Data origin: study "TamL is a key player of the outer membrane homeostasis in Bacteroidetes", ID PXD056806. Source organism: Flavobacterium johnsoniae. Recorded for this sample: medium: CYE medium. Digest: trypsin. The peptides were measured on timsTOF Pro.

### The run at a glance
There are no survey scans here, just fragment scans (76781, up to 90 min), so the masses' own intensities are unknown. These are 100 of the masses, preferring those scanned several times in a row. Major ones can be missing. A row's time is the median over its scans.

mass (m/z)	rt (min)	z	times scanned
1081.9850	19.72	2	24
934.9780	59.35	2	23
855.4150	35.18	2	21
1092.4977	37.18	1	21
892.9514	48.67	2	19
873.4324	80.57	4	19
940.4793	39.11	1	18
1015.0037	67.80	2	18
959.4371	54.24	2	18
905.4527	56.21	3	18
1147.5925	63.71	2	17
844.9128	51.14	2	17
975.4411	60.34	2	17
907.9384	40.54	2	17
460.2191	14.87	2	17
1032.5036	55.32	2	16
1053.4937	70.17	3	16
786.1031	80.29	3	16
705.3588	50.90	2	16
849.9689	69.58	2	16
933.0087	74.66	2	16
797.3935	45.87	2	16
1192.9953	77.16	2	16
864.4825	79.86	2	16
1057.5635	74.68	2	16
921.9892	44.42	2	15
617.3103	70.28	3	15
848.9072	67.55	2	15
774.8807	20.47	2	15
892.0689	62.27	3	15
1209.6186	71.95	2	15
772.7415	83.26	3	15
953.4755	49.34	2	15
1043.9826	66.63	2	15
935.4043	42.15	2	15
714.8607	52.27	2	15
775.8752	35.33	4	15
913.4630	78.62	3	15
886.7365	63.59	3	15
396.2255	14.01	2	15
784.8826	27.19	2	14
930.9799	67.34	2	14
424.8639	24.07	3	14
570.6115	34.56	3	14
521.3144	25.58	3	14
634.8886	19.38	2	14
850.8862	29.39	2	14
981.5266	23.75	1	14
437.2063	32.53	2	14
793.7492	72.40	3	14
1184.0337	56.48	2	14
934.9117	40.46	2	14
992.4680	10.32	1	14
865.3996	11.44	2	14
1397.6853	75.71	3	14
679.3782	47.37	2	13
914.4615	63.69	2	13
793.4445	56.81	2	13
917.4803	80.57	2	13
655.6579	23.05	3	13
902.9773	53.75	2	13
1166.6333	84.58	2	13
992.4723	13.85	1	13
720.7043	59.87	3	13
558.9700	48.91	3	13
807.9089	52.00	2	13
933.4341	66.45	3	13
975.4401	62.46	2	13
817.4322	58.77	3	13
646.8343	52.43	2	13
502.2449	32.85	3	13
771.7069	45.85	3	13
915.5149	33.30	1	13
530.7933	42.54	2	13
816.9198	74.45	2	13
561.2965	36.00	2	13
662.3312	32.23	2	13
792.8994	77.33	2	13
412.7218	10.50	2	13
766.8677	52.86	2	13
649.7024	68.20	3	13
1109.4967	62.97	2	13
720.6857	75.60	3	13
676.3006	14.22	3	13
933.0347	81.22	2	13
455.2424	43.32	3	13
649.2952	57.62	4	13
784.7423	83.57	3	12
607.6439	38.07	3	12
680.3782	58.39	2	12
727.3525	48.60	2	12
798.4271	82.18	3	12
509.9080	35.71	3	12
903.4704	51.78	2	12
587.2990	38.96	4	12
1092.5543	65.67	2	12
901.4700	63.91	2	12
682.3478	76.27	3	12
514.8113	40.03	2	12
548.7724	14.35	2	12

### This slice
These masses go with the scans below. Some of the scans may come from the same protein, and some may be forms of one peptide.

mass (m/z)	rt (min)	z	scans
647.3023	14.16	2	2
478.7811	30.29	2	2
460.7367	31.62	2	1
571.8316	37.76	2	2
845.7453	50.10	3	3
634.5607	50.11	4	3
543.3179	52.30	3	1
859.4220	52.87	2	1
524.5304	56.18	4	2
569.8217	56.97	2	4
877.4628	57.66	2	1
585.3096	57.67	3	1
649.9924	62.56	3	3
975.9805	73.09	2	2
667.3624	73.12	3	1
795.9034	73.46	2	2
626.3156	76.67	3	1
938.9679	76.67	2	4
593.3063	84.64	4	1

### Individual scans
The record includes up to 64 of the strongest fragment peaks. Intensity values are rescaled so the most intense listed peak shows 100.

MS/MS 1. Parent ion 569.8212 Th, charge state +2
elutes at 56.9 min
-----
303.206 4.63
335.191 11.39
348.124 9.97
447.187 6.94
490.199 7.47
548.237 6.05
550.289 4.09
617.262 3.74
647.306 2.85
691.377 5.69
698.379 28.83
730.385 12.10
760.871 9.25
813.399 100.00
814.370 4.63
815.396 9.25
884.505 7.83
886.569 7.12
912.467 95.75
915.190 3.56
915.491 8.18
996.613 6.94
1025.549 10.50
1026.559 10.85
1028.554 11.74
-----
Peptide matches:
1. LLVDSYISTK (confidence 0.99)
Fragment annotation:
- y7+, 813.40
- y8+, 912.47
- y6+, 698.38
- y3+, 335.19
- y9+ isotope, 1026.56
- y9+, 1025.55
- b6+, 691.38

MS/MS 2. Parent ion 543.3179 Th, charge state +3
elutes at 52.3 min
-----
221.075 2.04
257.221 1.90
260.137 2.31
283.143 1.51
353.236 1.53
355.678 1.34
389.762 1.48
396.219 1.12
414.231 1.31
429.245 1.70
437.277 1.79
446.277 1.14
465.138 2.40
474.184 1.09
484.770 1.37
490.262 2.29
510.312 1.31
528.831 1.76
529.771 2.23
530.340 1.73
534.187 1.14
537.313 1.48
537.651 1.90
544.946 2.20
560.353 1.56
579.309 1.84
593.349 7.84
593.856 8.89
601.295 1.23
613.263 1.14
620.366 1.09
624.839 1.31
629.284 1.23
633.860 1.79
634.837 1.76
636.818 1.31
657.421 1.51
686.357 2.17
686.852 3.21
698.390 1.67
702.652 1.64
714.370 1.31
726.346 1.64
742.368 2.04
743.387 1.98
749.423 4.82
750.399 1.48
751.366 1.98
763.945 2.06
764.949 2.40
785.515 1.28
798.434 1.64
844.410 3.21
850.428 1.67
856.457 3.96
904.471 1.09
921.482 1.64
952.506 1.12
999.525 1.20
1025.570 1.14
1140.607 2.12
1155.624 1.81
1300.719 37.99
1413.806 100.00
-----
Peptide matches:
1. TLIDEDRIILGNKK (confidence 0.99)
Fragment annotation:
- y12+, 1413.81
- y11+, 1300.72
- y10++ isotope, 593.86
- y10++, 593.35
- y13++, 763.95
- precursor-H2O+++ isotope, 537.65
- y9++, 528.83
- y4-NH3+, 429.25
- y12-H2O++, 698.39
- precursor-H2O+++, 537.31
- y7+, 785.52
- y4+, 446.28

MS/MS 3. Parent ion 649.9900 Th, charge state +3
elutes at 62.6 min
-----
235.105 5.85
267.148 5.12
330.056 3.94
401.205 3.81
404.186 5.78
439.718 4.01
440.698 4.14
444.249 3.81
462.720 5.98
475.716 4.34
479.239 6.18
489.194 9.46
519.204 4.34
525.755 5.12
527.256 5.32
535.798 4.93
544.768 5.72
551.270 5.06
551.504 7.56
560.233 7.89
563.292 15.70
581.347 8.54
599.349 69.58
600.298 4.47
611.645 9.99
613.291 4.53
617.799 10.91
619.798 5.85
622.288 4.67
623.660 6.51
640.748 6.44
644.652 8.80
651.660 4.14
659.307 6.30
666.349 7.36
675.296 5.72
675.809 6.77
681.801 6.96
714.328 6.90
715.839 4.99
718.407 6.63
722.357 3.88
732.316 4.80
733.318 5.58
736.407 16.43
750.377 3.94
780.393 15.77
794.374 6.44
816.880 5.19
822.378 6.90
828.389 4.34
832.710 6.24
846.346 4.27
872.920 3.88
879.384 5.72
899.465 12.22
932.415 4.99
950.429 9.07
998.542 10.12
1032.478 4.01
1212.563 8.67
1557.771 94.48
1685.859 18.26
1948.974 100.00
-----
Peptide matches:
1. DFKPEDFAVYHPGGALGK (confidence 0.99)
Fragment annotation:
- y15+, 1557.77
- y7+, 599.35
- y16+, 1685.86
- y8+, 736.41
- y9+, 899.47
- y10+, 998.54
- y17+++, 611.65
- internal PEDF, 489.19
- b8+, 950.43
- b10+, 1212.56
- internal PEDFA, 560.23
- y13++, 666.35
- internal PEDFAV, 659.31
- a2+, 235.11
- b7+, 879.38
- b8-H2O+, 932.42
- b6+, 732.32
- b8++, 475.72
- b9-NH3+, 1032.48
- y14-NH3++, 722.36
- b16++, 872.92

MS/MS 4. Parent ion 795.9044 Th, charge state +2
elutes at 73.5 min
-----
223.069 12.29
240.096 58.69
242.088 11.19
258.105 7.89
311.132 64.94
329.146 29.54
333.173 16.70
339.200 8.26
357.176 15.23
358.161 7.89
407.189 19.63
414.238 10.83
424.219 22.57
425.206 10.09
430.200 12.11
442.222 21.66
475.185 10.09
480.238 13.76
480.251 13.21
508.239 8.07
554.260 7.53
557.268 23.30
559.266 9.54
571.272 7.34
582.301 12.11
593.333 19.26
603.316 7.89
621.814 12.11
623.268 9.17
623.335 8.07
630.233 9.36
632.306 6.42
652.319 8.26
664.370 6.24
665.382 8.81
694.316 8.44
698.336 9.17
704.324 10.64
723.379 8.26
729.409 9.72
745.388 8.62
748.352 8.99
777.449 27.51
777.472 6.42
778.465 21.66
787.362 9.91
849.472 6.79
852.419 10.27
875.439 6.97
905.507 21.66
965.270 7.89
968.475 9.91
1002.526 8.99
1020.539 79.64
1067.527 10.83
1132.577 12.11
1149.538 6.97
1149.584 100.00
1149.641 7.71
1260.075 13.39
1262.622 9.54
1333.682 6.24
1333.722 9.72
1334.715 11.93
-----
Peptide matches:
1. EQALEDGAIALFGEK (confidence 0.99)
Fragment annotation:
- y11+, 1149.58
- y10+, 1020.54
- b3-H2O+, 311.13
- b2-H2O+, 240.10
- b3+, 329.15
- y7+, 777.45
- b4-H2O+, 424.22
- b4+, 442.22
- y9+, 905.51
- y5+, 593.33
- y3+, 333.17
- internal DGAI, 357.18
- y4+, 480.25
- a4+, 414.24
- b4-NH3+, 425.21
- y10-H2O+, 1002.53
- b2+, 258.11
- internal LED, 358.16
- b5+, 571.27
- y6+, 664.37
- y13+, 1333.68

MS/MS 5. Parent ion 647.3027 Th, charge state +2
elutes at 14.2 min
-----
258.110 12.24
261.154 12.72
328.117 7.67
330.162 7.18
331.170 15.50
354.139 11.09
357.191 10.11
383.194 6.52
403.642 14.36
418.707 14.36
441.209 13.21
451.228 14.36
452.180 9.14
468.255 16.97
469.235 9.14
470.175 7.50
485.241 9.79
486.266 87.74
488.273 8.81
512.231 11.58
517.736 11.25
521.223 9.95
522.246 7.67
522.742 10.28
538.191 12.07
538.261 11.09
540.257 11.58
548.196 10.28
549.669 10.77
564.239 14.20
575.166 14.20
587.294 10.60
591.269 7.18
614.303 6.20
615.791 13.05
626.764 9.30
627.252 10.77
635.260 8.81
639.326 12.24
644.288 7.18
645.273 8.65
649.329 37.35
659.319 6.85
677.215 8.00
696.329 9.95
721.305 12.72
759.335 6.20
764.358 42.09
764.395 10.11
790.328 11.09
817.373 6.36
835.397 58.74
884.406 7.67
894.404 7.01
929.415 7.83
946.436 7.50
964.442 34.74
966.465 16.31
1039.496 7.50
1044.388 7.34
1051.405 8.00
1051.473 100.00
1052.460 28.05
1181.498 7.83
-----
Peptide matches:
1. LESEADYPQNK (confidence 0.99)
Fragment annotation:
- y9+, 1051.47
- y4+, 486.27
- y7+, 835.40
- y6+, 764.36
- y5+, 649.33
- y8+, 964.44
- y4-H2O+, 468.26
- y2+, 261.15
- b5-H2O+, 512.23
- b7-H2O+, 790.33
- b6-H2O+, 627.25
- y4-NH3+, 469.24
- b6+, 645.27
- y8-H2O+, 946.44
- b3+, 330.16
- y7-H2O+, 817.37

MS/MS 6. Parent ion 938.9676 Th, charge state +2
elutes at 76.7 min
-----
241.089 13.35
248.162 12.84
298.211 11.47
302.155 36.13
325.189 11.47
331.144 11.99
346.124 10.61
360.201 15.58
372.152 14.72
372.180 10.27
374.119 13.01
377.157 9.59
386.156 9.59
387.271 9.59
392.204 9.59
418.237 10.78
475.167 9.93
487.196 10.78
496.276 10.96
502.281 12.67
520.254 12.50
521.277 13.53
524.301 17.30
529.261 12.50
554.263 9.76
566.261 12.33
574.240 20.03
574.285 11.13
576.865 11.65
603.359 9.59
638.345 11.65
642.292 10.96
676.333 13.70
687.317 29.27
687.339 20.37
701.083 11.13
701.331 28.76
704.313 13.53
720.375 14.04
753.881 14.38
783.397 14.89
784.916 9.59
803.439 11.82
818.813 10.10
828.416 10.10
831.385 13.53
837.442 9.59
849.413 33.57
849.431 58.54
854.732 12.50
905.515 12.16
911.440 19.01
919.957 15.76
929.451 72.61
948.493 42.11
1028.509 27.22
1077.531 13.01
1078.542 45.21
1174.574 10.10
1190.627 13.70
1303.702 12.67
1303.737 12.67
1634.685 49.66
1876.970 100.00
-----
Peptide matches:
1. VTDEELLEVENFVNAR (confidence 0.90)
Fragment annotation:
- b8+, 929.45
- y8+, 948.49
- y7+, 849.41
- b6+, 687.32
- b9+, 1028.51
- b5+, 574.24
- b8-H2O+, 911.44
- y3+, 360.20
- y6+, 720.38
- y10+, 1190.63
- internal DEE, 374.12
- y9+, 1077.53
- y11+, 1303.70
- internal TDE, 346.12
- internal EEL, 372.18
- internal TDEE, 475.17

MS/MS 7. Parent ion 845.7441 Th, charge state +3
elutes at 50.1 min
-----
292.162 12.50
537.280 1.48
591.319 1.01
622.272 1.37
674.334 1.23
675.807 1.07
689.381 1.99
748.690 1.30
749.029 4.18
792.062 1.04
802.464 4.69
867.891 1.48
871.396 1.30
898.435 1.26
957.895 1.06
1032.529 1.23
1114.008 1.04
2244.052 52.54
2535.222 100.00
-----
Peptide matches:
1. YKPSYTPHVDC[Carbamidomethyl]GDNVIVINSEK (confidence 0.90)
Fragment annotation:
- precursor+, 2535.22
- y20+, 2244.05
- b2+, 292.16
- y7+, 802.46
- y6+, 689.38
- y20+++, 748.69
- y16++, 898.44
- y12++, 674.33
- y20-NH3++, 1114.01

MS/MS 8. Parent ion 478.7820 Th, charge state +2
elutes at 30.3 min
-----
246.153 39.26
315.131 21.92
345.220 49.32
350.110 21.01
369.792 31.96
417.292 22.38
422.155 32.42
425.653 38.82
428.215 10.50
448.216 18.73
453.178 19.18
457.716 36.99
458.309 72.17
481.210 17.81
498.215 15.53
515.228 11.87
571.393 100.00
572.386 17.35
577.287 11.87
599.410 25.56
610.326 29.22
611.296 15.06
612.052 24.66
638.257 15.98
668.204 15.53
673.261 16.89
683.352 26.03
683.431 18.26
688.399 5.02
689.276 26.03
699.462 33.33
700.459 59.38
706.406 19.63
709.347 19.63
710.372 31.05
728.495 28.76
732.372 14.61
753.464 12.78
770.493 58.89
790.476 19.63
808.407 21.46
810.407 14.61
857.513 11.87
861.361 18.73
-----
Peptide matches:
1. ADAQIIVAR (confidence 0.99)
Fragment annotation:
- y5+, 571.39
- y4+, 458.31
- y7+, 770.49
- y3+, 345.22
- y2+, 246.15
- y6+, 699.46
- internal DAQ, 315.13
- y7-NH3+, 753.46
- internal DAQI, 428.22

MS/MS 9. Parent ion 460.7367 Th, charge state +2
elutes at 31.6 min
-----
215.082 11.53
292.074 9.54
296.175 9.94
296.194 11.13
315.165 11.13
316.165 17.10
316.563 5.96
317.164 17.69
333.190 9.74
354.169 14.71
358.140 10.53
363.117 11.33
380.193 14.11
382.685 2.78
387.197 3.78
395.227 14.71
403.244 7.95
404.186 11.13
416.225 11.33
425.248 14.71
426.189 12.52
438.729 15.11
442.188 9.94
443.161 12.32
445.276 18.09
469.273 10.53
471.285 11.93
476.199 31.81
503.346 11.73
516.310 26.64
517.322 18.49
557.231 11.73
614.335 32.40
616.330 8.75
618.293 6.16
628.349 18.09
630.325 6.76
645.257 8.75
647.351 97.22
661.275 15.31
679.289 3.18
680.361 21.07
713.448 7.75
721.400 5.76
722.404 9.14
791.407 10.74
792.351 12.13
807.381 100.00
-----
Peptide matches:
1. LC[Carbamidomethyl]MALQGK (confidence 0.99)
Fragment annotation:
- y7+, 807.38
- y6+, 647.35
- b4+, 476.20
- y5+, 516.31
- y4+, 445.28
- internal MAL, 316.17
- y3-NH3+, 315.17
- y6-NH3+, 630.33

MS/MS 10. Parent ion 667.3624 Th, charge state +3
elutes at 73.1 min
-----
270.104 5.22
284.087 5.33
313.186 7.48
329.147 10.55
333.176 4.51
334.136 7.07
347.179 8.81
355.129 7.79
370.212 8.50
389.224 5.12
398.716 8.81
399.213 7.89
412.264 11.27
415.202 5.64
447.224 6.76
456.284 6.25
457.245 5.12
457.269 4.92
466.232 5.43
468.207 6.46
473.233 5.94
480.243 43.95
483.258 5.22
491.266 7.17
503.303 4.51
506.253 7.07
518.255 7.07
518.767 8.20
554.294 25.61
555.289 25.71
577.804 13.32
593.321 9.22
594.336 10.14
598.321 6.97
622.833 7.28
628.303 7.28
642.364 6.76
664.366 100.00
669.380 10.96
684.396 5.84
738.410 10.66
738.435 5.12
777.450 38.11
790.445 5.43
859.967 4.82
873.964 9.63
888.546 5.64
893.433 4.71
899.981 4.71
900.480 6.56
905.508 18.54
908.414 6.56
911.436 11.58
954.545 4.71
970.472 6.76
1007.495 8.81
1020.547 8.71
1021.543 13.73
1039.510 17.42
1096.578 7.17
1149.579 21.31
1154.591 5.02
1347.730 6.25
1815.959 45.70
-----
Relative to scan 4, the neutral mass is about 409.27 Da heavier. Recurring here: that scan's y3+, y4+, y5+, y6+, y7+, y9+, y10+ and y11+. Moved by the same mass: scan 4's b3+ to 738.41 (b7+ here).
Peptide matches:
1. AIPKEQALEDGAIALFGEK (confidence 0.99)
Fragment annotation:
- y6+, 664.37
- y17+, 1815.96
- y4+, 480.24
- y7+, 777.45
- internal PKEQA, 554.29
- y11+, 1149.58
- y9+, 905.51
- b7+, 738.41
- internal EQA, 329.15
- y5+, 593.32
- y10+, 1020.55
- internal QAL, 313.19
- y12-H2O++, 622.83
- internal LFGE, 447.22
- y17-NH3++ isotope, 900.48
- internal PKEQ, 483.26
- y7++, 389.22
- y16++, 859.97
- y17-NH3++, 899.98
- y3+, 333.18

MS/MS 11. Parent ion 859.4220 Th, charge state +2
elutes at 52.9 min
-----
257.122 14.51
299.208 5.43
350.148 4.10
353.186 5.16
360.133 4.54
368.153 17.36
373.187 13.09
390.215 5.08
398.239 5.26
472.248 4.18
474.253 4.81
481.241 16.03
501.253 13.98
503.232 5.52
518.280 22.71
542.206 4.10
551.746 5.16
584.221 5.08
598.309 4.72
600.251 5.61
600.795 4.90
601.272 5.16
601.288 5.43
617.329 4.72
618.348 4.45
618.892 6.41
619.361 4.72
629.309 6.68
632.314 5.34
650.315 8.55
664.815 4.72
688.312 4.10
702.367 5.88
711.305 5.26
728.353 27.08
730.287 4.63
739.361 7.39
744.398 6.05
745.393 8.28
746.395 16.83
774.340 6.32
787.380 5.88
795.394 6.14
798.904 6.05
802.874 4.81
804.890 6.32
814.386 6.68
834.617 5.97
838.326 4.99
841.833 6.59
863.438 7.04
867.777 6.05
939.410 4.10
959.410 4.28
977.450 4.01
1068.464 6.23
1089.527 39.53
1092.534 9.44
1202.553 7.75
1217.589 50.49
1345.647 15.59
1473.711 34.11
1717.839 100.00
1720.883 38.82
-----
Peptide matches:
1. LMQQQLDDEVEIEK (confidence 0.99)
Fragment annotation:
- precursor+, 1717.84
- y10+, 1217.59
- y9+, 1089.53
- y12+, 1473.71
- y12-H2O++, 728.35
- y4+, 518.28
- y6+, 746.40
- y11+, 1345.65
- b4+, 501.25
- b3+, 373.19
- b5+, 629.31
- y10-NH3++, 600.80
- y13++, 802.87
- y11-NH3++, 664.82
- y8-NH3+, 959.41

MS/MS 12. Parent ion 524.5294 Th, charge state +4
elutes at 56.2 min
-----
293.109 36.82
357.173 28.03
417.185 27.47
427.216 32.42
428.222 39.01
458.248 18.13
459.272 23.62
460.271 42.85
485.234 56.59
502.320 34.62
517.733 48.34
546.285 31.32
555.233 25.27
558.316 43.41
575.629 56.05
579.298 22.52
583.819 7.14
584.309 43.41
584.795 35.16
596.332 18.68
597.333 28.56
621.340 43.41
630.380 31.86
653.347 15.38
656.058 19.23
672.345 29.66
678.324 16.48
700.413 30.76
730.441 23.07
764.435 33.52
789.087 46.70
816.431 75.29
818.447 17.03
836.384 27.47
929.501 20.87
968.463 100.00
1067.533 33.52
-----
Peptide matches:
1. ATVTKEWIVVDAEGHNLGR (confidence 0.90)
Fragment annotation:
- y9+, 968.46
- b7+, 816.43
- b16+++, 584.31
- y10+, 1067.53
- y8++, 427.22
- b15+++, 546.29
- y4+, 459.27
- y5-NH3+, 579.30
- b8+, 929.50
- y5+, 596.33
- y6+, 653.35

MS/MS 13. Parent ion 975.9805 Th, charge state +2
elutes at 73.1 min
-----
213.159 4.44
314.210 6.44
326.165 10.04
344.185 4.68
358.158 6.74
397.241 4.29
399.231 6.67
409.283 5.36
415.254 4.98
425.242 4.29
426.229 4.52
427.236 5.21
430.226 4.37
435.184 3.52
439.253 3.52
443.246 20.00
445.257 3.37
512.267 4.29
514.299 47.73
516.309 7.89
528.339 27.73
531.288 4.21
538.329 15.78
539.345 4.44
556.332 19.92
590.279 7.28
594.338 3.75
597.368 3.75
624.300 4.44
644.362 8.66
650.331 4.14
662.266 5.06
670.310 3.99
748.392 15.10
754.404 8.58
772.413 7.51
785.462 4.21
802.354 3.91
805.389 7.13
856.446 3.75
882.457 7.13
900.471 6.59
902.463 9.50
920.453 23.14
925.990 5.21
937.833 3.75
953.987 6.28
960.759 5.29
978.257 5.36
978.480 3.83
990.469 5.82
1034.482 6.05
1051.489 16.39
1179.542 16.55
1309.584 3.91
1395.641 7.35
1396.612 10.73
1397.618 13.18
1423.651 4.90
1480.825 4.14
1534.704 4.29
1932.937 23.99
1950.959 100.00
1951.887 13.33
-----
Peptide matches:
1. LVETLSEQMGDSFPEIR (confidence 0.99)
Fragment annotation:
- precursor+, 1950.96
- y4+, 514.30
- a5+, 528.34
- y8+, 920.45
- b4+, 443.25
- b5+, 556.33
- y10+, 1179.54
- y9+, 1051.49
- b5-H2O+, 538.33
- y6+, 748.39
- b7-H2O+, 754.40
- b7+, 772.41
- y12+, 1395.64
- y10++, 590.28
- y14++, 805.39
- b8-H2O+, 882.46
- y3-H2O+, 399.23
- b8+, 900.47
- a3+, 314.21
- a4+, 415.25
- b2+, 213.16
- b4-H2O+, 425.24
- b14+, 1534.70

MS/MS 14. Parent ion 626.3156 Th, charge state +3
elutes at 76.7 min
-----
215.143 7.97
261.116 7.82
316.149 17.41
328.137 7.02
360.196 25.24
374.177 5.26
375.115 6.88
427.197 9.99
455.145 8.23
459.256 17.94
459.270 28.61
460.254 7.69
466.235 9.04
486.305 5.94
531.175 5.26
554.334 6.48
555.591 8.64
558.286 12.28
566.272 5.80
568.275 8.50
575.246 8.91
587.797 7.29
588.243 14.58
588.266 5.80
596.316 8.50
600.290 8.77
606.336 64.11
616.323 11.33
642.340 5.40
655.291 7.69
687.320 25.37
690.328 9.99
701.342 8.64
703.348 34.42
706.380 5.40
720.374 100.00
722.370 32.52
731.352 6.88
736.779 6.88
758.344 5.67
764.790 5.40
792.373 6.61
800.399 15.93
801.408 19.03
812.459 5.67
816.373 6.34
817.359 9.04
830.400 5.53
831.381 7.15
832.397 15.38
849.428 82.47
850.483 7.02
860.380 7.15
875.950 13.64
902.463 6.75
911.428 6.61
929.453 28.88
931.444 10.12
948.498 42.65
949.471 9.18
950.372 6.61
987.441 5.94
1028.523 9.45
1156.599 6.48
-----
The same neutral mass as scan 6, at another charge and at about the same time. The peaks in common include scan 6's b6+, b8+, b9+, y3+, y6+, y7+ and y8+.
Peptide matches:
1. VTDEELLEVENFVNAR (confidence 0.99)
Fragment annotation:
- y6+, 720.37
- y7+, 849.43
- y5+, 606.34
- y8+, 948.50
- y6-NH3+, 703.35
- b8+, 929.45
- y4+, 459.27
- b6+, 687.32
- y3+, 360.20
- b3+, 316.15
- b7+, 800.40
- y7-NH3+, 832.40
- b9+, 1028.52
- y8-NH3++, 466.24
- b8-H2O+, 911.43
- y14-NH3++, 830.40

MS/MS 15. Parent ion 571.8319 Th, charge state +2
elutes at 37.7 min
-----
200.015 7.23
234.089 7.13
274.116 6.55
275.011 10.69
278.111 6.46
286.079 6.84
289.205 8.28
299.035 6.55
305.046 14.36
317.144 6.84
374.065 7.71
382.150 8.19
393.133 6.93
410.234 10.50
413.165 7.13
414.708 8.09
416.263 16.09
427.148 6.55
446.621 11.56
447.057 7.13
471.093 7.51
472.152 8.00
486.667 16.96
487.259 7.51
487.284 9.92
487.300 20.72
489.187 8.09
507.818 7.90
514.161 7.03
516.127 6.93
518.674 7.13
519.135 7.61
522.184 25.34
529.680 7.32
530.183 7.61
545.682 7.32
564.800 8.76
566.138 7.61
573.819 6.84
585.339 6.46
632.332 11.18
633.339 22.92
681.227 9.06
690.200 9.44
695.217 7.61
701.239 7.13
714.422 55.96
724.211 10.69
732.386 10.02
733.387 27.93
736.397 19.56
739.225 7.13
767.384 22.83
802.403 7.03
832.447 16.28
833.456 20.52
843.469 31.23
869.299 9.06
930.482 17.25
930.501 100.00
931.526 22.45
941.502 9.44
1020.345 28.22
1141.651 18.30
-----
Peptide matches:
1. IVSEGAVAAGIR (confidence 0.90)
Fragment annotation:
- y10+, 930.50
- y8+, 714.42
- y9+, 843.47
- y5+, 487.30
- y4+, 416.26

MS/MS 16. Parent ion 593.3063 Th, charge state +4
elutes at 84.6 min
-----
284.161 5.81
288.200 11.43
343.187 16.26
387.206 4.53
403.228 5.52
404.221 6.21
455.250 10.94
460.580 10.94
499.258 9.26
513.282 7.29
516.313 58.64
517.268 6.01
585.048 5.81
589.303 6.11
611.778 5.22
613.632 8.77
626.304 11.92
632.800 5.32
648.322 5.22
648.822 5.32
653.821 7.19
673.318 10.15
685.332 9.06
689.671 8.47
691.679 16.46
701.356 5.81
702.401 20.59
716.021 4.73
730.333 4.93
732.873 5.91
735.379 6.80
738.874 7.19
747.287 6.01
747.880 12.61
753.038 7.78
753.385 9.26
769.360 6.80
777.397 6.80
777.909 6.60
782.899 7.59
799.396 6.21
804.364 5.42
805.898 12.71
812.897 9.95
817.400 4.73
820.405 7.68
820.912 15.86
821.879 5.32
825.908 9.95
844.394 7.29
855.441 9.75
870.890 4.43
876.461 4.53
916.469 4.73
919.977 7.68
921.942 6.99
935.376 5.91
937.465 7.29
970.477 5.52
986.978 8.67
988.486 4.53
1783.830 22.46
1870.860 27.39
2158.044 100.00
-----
Peptide matches: unidentified

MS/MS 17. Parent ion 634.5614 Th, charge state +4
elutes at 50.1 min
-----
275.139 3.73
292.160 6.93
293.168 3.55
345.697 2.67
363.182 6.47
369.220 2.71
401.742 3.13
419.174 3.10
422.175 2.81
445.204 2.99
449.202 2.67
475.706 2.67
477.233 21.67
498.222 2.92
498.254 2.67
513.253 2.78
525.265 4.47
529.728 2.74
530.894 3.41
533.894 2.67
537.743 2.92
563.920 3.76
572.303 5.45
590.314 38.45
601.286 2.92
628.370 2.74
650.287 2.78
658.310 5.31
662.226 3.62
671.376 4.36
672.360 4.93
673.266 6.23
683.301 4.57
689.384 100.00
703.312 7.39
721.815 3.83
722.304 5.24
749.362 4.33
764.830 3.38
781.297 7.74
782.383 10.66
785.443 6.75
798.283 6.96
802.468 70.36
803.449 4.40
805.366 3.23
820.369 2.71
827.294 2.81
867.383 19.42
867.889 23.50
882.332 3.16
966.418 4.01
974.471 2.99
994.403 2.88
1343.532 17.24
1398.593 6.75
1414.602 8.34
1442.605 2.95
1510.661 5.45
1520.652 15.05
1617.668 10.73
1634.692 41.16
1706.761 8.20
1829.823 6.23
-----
Same neutral mass as scan 7, in a different charge state and at about the same time. The peaks in common include that scan's b2+, y6+ and y7+.
Peptide matches:
1. YKPSYTPHVDC[Carbamidomethyl]GDNVIVINSEK (confidence 0.90)
Fragment annotation:
- y6+, 689.38
- y7+, 802.47
- b14+, 1634.69
- y5+, 590.31
- b15++ isotope, 867.89
- y4+, 477.23
- b15++, 867.38
- b13+, 1520.65
- b14-NH3+, 1617.67
- b12++, 703.31
- b2+, 292.16
- y7-NH3+, 785.44
- y3+, 363.18
- b16-NH3+, 1829.82
- y5-H2O+, 572.30
- y6-NH3+, 672.36
- y6-H2O+, 671.38
- b2-NH3+, 275.14
- y7++, 401.74
- b8+, 974.47
- internal PSYT, 449.20

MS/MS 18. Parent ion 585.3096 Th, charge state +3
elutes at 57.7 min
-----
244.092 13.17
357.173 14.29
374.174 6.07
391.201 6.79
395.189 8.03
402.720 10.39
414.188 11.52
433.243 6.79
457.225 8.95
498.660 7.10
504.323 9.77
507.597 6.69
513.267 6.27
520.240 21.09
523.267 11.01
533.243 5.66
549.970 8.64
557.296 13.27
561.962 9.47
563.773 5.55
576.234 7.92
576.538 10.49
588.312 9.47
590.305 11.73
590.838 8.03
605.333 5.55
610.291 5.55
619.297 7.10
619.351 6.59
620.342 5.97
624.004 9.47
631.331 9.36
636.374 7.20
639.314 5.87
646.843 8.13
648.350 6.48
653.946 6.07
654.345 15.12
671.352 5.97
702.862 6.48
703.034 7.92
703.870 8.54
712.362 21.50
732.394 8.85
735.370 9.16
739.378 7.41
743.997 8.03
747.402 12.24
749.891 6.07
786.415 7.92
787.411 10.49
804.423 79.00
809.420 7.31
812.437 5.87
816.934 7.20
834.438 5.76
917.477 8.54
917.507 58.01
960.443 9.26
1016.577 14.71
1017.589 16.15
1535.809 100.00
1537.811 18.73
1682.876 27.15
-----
Peptide matches:
1. AFLDQYVIGQDQTKK (confidence 0.99)
Fragment annotation:
- y13+, 1535.81
- y7+, 804.42
- y8+, 917.51
- y14+, 1682.88
- internal LDQY, 520.24
- y9+ isotope, 1017.59
- y9+, 1016.58
- internal DQ, 244.09
- y6+, 747.40
- y7++, 402.72
- y7-H2O+, 786.42
- internal QYV, 391.20
- internal YVIG, 433.24
- y12-H2O++, 702.86

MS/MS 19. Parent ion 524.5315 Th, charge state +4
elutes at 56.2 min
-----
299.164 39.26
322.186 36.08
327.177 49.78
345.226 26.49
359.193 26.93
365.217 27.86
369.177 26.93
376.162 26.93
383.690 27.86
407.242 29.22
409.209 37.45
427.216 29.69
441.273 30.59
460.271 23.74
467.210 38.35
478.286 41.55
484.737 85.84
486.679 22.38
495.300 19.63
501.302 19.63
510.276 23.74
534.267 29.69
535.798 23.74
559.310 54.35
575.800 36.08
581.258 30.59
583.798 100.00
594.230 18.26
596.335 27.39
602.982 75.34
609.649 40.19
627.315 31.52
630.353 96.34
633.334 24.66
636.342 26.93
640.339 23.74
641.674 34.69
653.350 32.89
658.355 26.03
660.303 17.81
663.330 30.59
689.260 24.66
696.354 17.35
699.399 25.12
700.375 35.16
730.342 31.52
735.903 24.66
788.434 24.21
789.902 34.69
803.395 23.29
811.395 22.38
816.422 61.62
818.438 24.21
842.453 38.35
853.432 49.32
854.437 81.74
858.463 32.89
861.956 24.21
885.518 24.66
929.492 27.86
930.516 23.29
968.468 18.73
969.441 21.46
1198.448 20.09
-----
Same precursor as scan 12 and at about the same time. The peaks in common include scan 12's b7+, b8+, y5+, y6+, y8++ and y9+.
Peptide matches:
1. ATVTKEWIVVDAEGHNLGR (confidence 0.99)
Fragment annotation:
- y11++, 583.80
- b6+, 630.35
- y9++, 484.74
- b7+, 816.42
- y6++, 327.18
- y8+, 853.43
- y17+++, 641.67
- y6+, 653.35
- y8++, 427.22
- y10++, 534.27
- b8+, 929.49
- y5+, 596.34
- internal TKE, 359.19
- y3+, 345.23
- a7+, 788.43
- y15++, 861.96
- y12++, 640.34
- b5+, 501.30
- y9+, 968.47

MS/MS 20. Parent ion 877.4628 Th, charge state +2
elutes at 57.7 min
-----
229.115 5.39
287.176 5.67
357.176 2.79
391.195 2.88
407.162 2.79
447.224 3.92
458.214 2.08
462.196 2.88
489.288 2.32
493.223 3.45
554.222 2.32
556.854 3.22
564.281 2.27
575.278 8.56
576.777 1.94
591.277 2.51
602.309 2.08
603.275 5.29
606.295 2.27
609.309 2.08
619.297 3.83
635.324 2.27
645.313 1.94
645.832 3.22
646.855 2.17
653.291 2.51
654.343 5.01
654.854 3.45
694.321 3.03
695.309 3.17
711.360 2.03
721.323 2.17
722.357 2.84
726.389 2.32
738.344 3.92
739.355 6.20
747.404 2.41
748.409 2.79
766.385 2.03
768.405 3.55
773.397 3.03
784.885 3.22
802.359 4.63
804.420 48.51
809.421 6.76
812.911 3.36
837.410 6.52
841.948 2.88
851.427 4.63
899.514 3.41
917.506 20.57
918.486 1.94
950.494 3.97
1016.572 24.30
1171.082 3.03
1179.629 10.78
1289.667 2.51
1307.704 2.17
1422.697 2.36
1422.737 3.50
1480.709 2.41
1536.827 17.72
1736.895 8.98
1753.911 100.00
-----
Same neutral mass as scan 18, in a different charge state and at about the same time. The peaks in common include that scan's y6+, y7+, y8+ and y9+.
Peptide matches:
1. AFLDQYVIGQDQTKK (confidence 0.99)
Fragment annotation:
- precursor+, 1753.91
- y7+, 804.42
- y9+, 1016.57
- y8+, 917.51
- y10+, 1179.63
- b5+, 575.28
- a7+, 809.42
- b7+, 837.41
- y11++, 654.34
- b8+, 950.49
- b4+, 447.22
- b6+, 738.34
- y13++, 768.41
- y12+, 1422.74
- y11-NH3++, 645.83
- internal QYV, 391.20
- y14++, 841.95
- internal LDQ, 357.18
- y11-H2O+, 1289.67
- y6+, 747.40
- b6-NH3+, 721.32
- y11+, 1307.70
- y5-NH3+, 602.31

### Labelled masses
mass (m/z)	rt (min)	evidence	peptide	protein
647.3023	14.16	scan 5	LESEADYPQNK	Tetratricopeptide TPR_2 repeat protein (A5FHQ3)
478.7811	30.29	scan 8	ADAQIIVAR	Tetratricopeptide TPR_2 repeat protein (A5FHQ3)
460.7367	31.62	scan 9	LC[Carbamidomethyl]MALQGK	alaS
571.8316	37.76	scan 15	IVSEGAVAAGIR	alaS
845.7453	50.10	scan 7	YKPSYTPHVDC[Carbamidomethyl]GDNVIVINSEK	rplM
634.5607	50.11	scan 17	YKPSYTPHVDC[Carbamidomethyl]GDNVIVINSEK	rplM
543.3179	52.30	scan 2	TLIDEDRIILGNKK	alaS
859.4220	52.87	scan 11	LMQQQLDDEVEIEK	clpX
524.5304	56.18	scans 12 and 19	ATVTKEWIVVDAEGHNLGR	rplM
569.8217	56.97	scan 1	LLVDSYISTK	Tetratricopeptide TPR_2 repeat protein (A5FHQ3)
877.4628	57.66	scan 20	AFLDQYVIGQDQTKK	clpX
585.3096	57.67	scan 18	AFLDQYVIGQDQTKK	clpX
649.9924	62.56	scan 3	DFKPEDFAVYHPGGALGK	KpsF/GutQ family protein (A5FNA5)
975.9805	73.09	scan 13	LVETLSEQMGDSFPEIR	alaS
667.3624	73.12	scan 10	AIPKEQALEDGAIALFGEK	alaS
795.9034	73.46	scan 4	EQALEDGAIALFGEK	alaS
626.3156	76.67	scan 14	VTDEELLEVENFVNAR	alaS
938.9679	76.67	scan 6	VTDEELLEVENFVNAR	alaS
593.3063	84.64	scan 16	no label	-

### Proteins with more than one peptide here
- Scans 1, 5 and 8: 3 peptides of Tetratricopeptide TPR_2 repeat protein (Fjoh_2246, A5FHQ3). These scans cover residues 394-403, 821-831 and 870-878 of its 1004 residues.
- Scans 2, 4, 6, 9, 10, 13, 14 and 15: 7 peptides of Alanine--tRNA ligase (alaS, A5FIP9). These scans cover residues 149-162, 242-249, 346-362, 611-626, 638-656 and 689-700 of its 879 residues.
- Scans 7, 12, 17 and 19: 2 peptides of Large ribosomal subunit protein uL13 (rplM, A0A1M5GAA6). These scans cover residues 14-32 and 45-66 of its 151 residues.
- Scans 11, 18 and 20: 2 peptides of ATP-dependent Clp protease ATP-binding subunit ClpX (clpX, A5FJ88). These scans cover residues 67-81 and 94-107 of its 410 residues.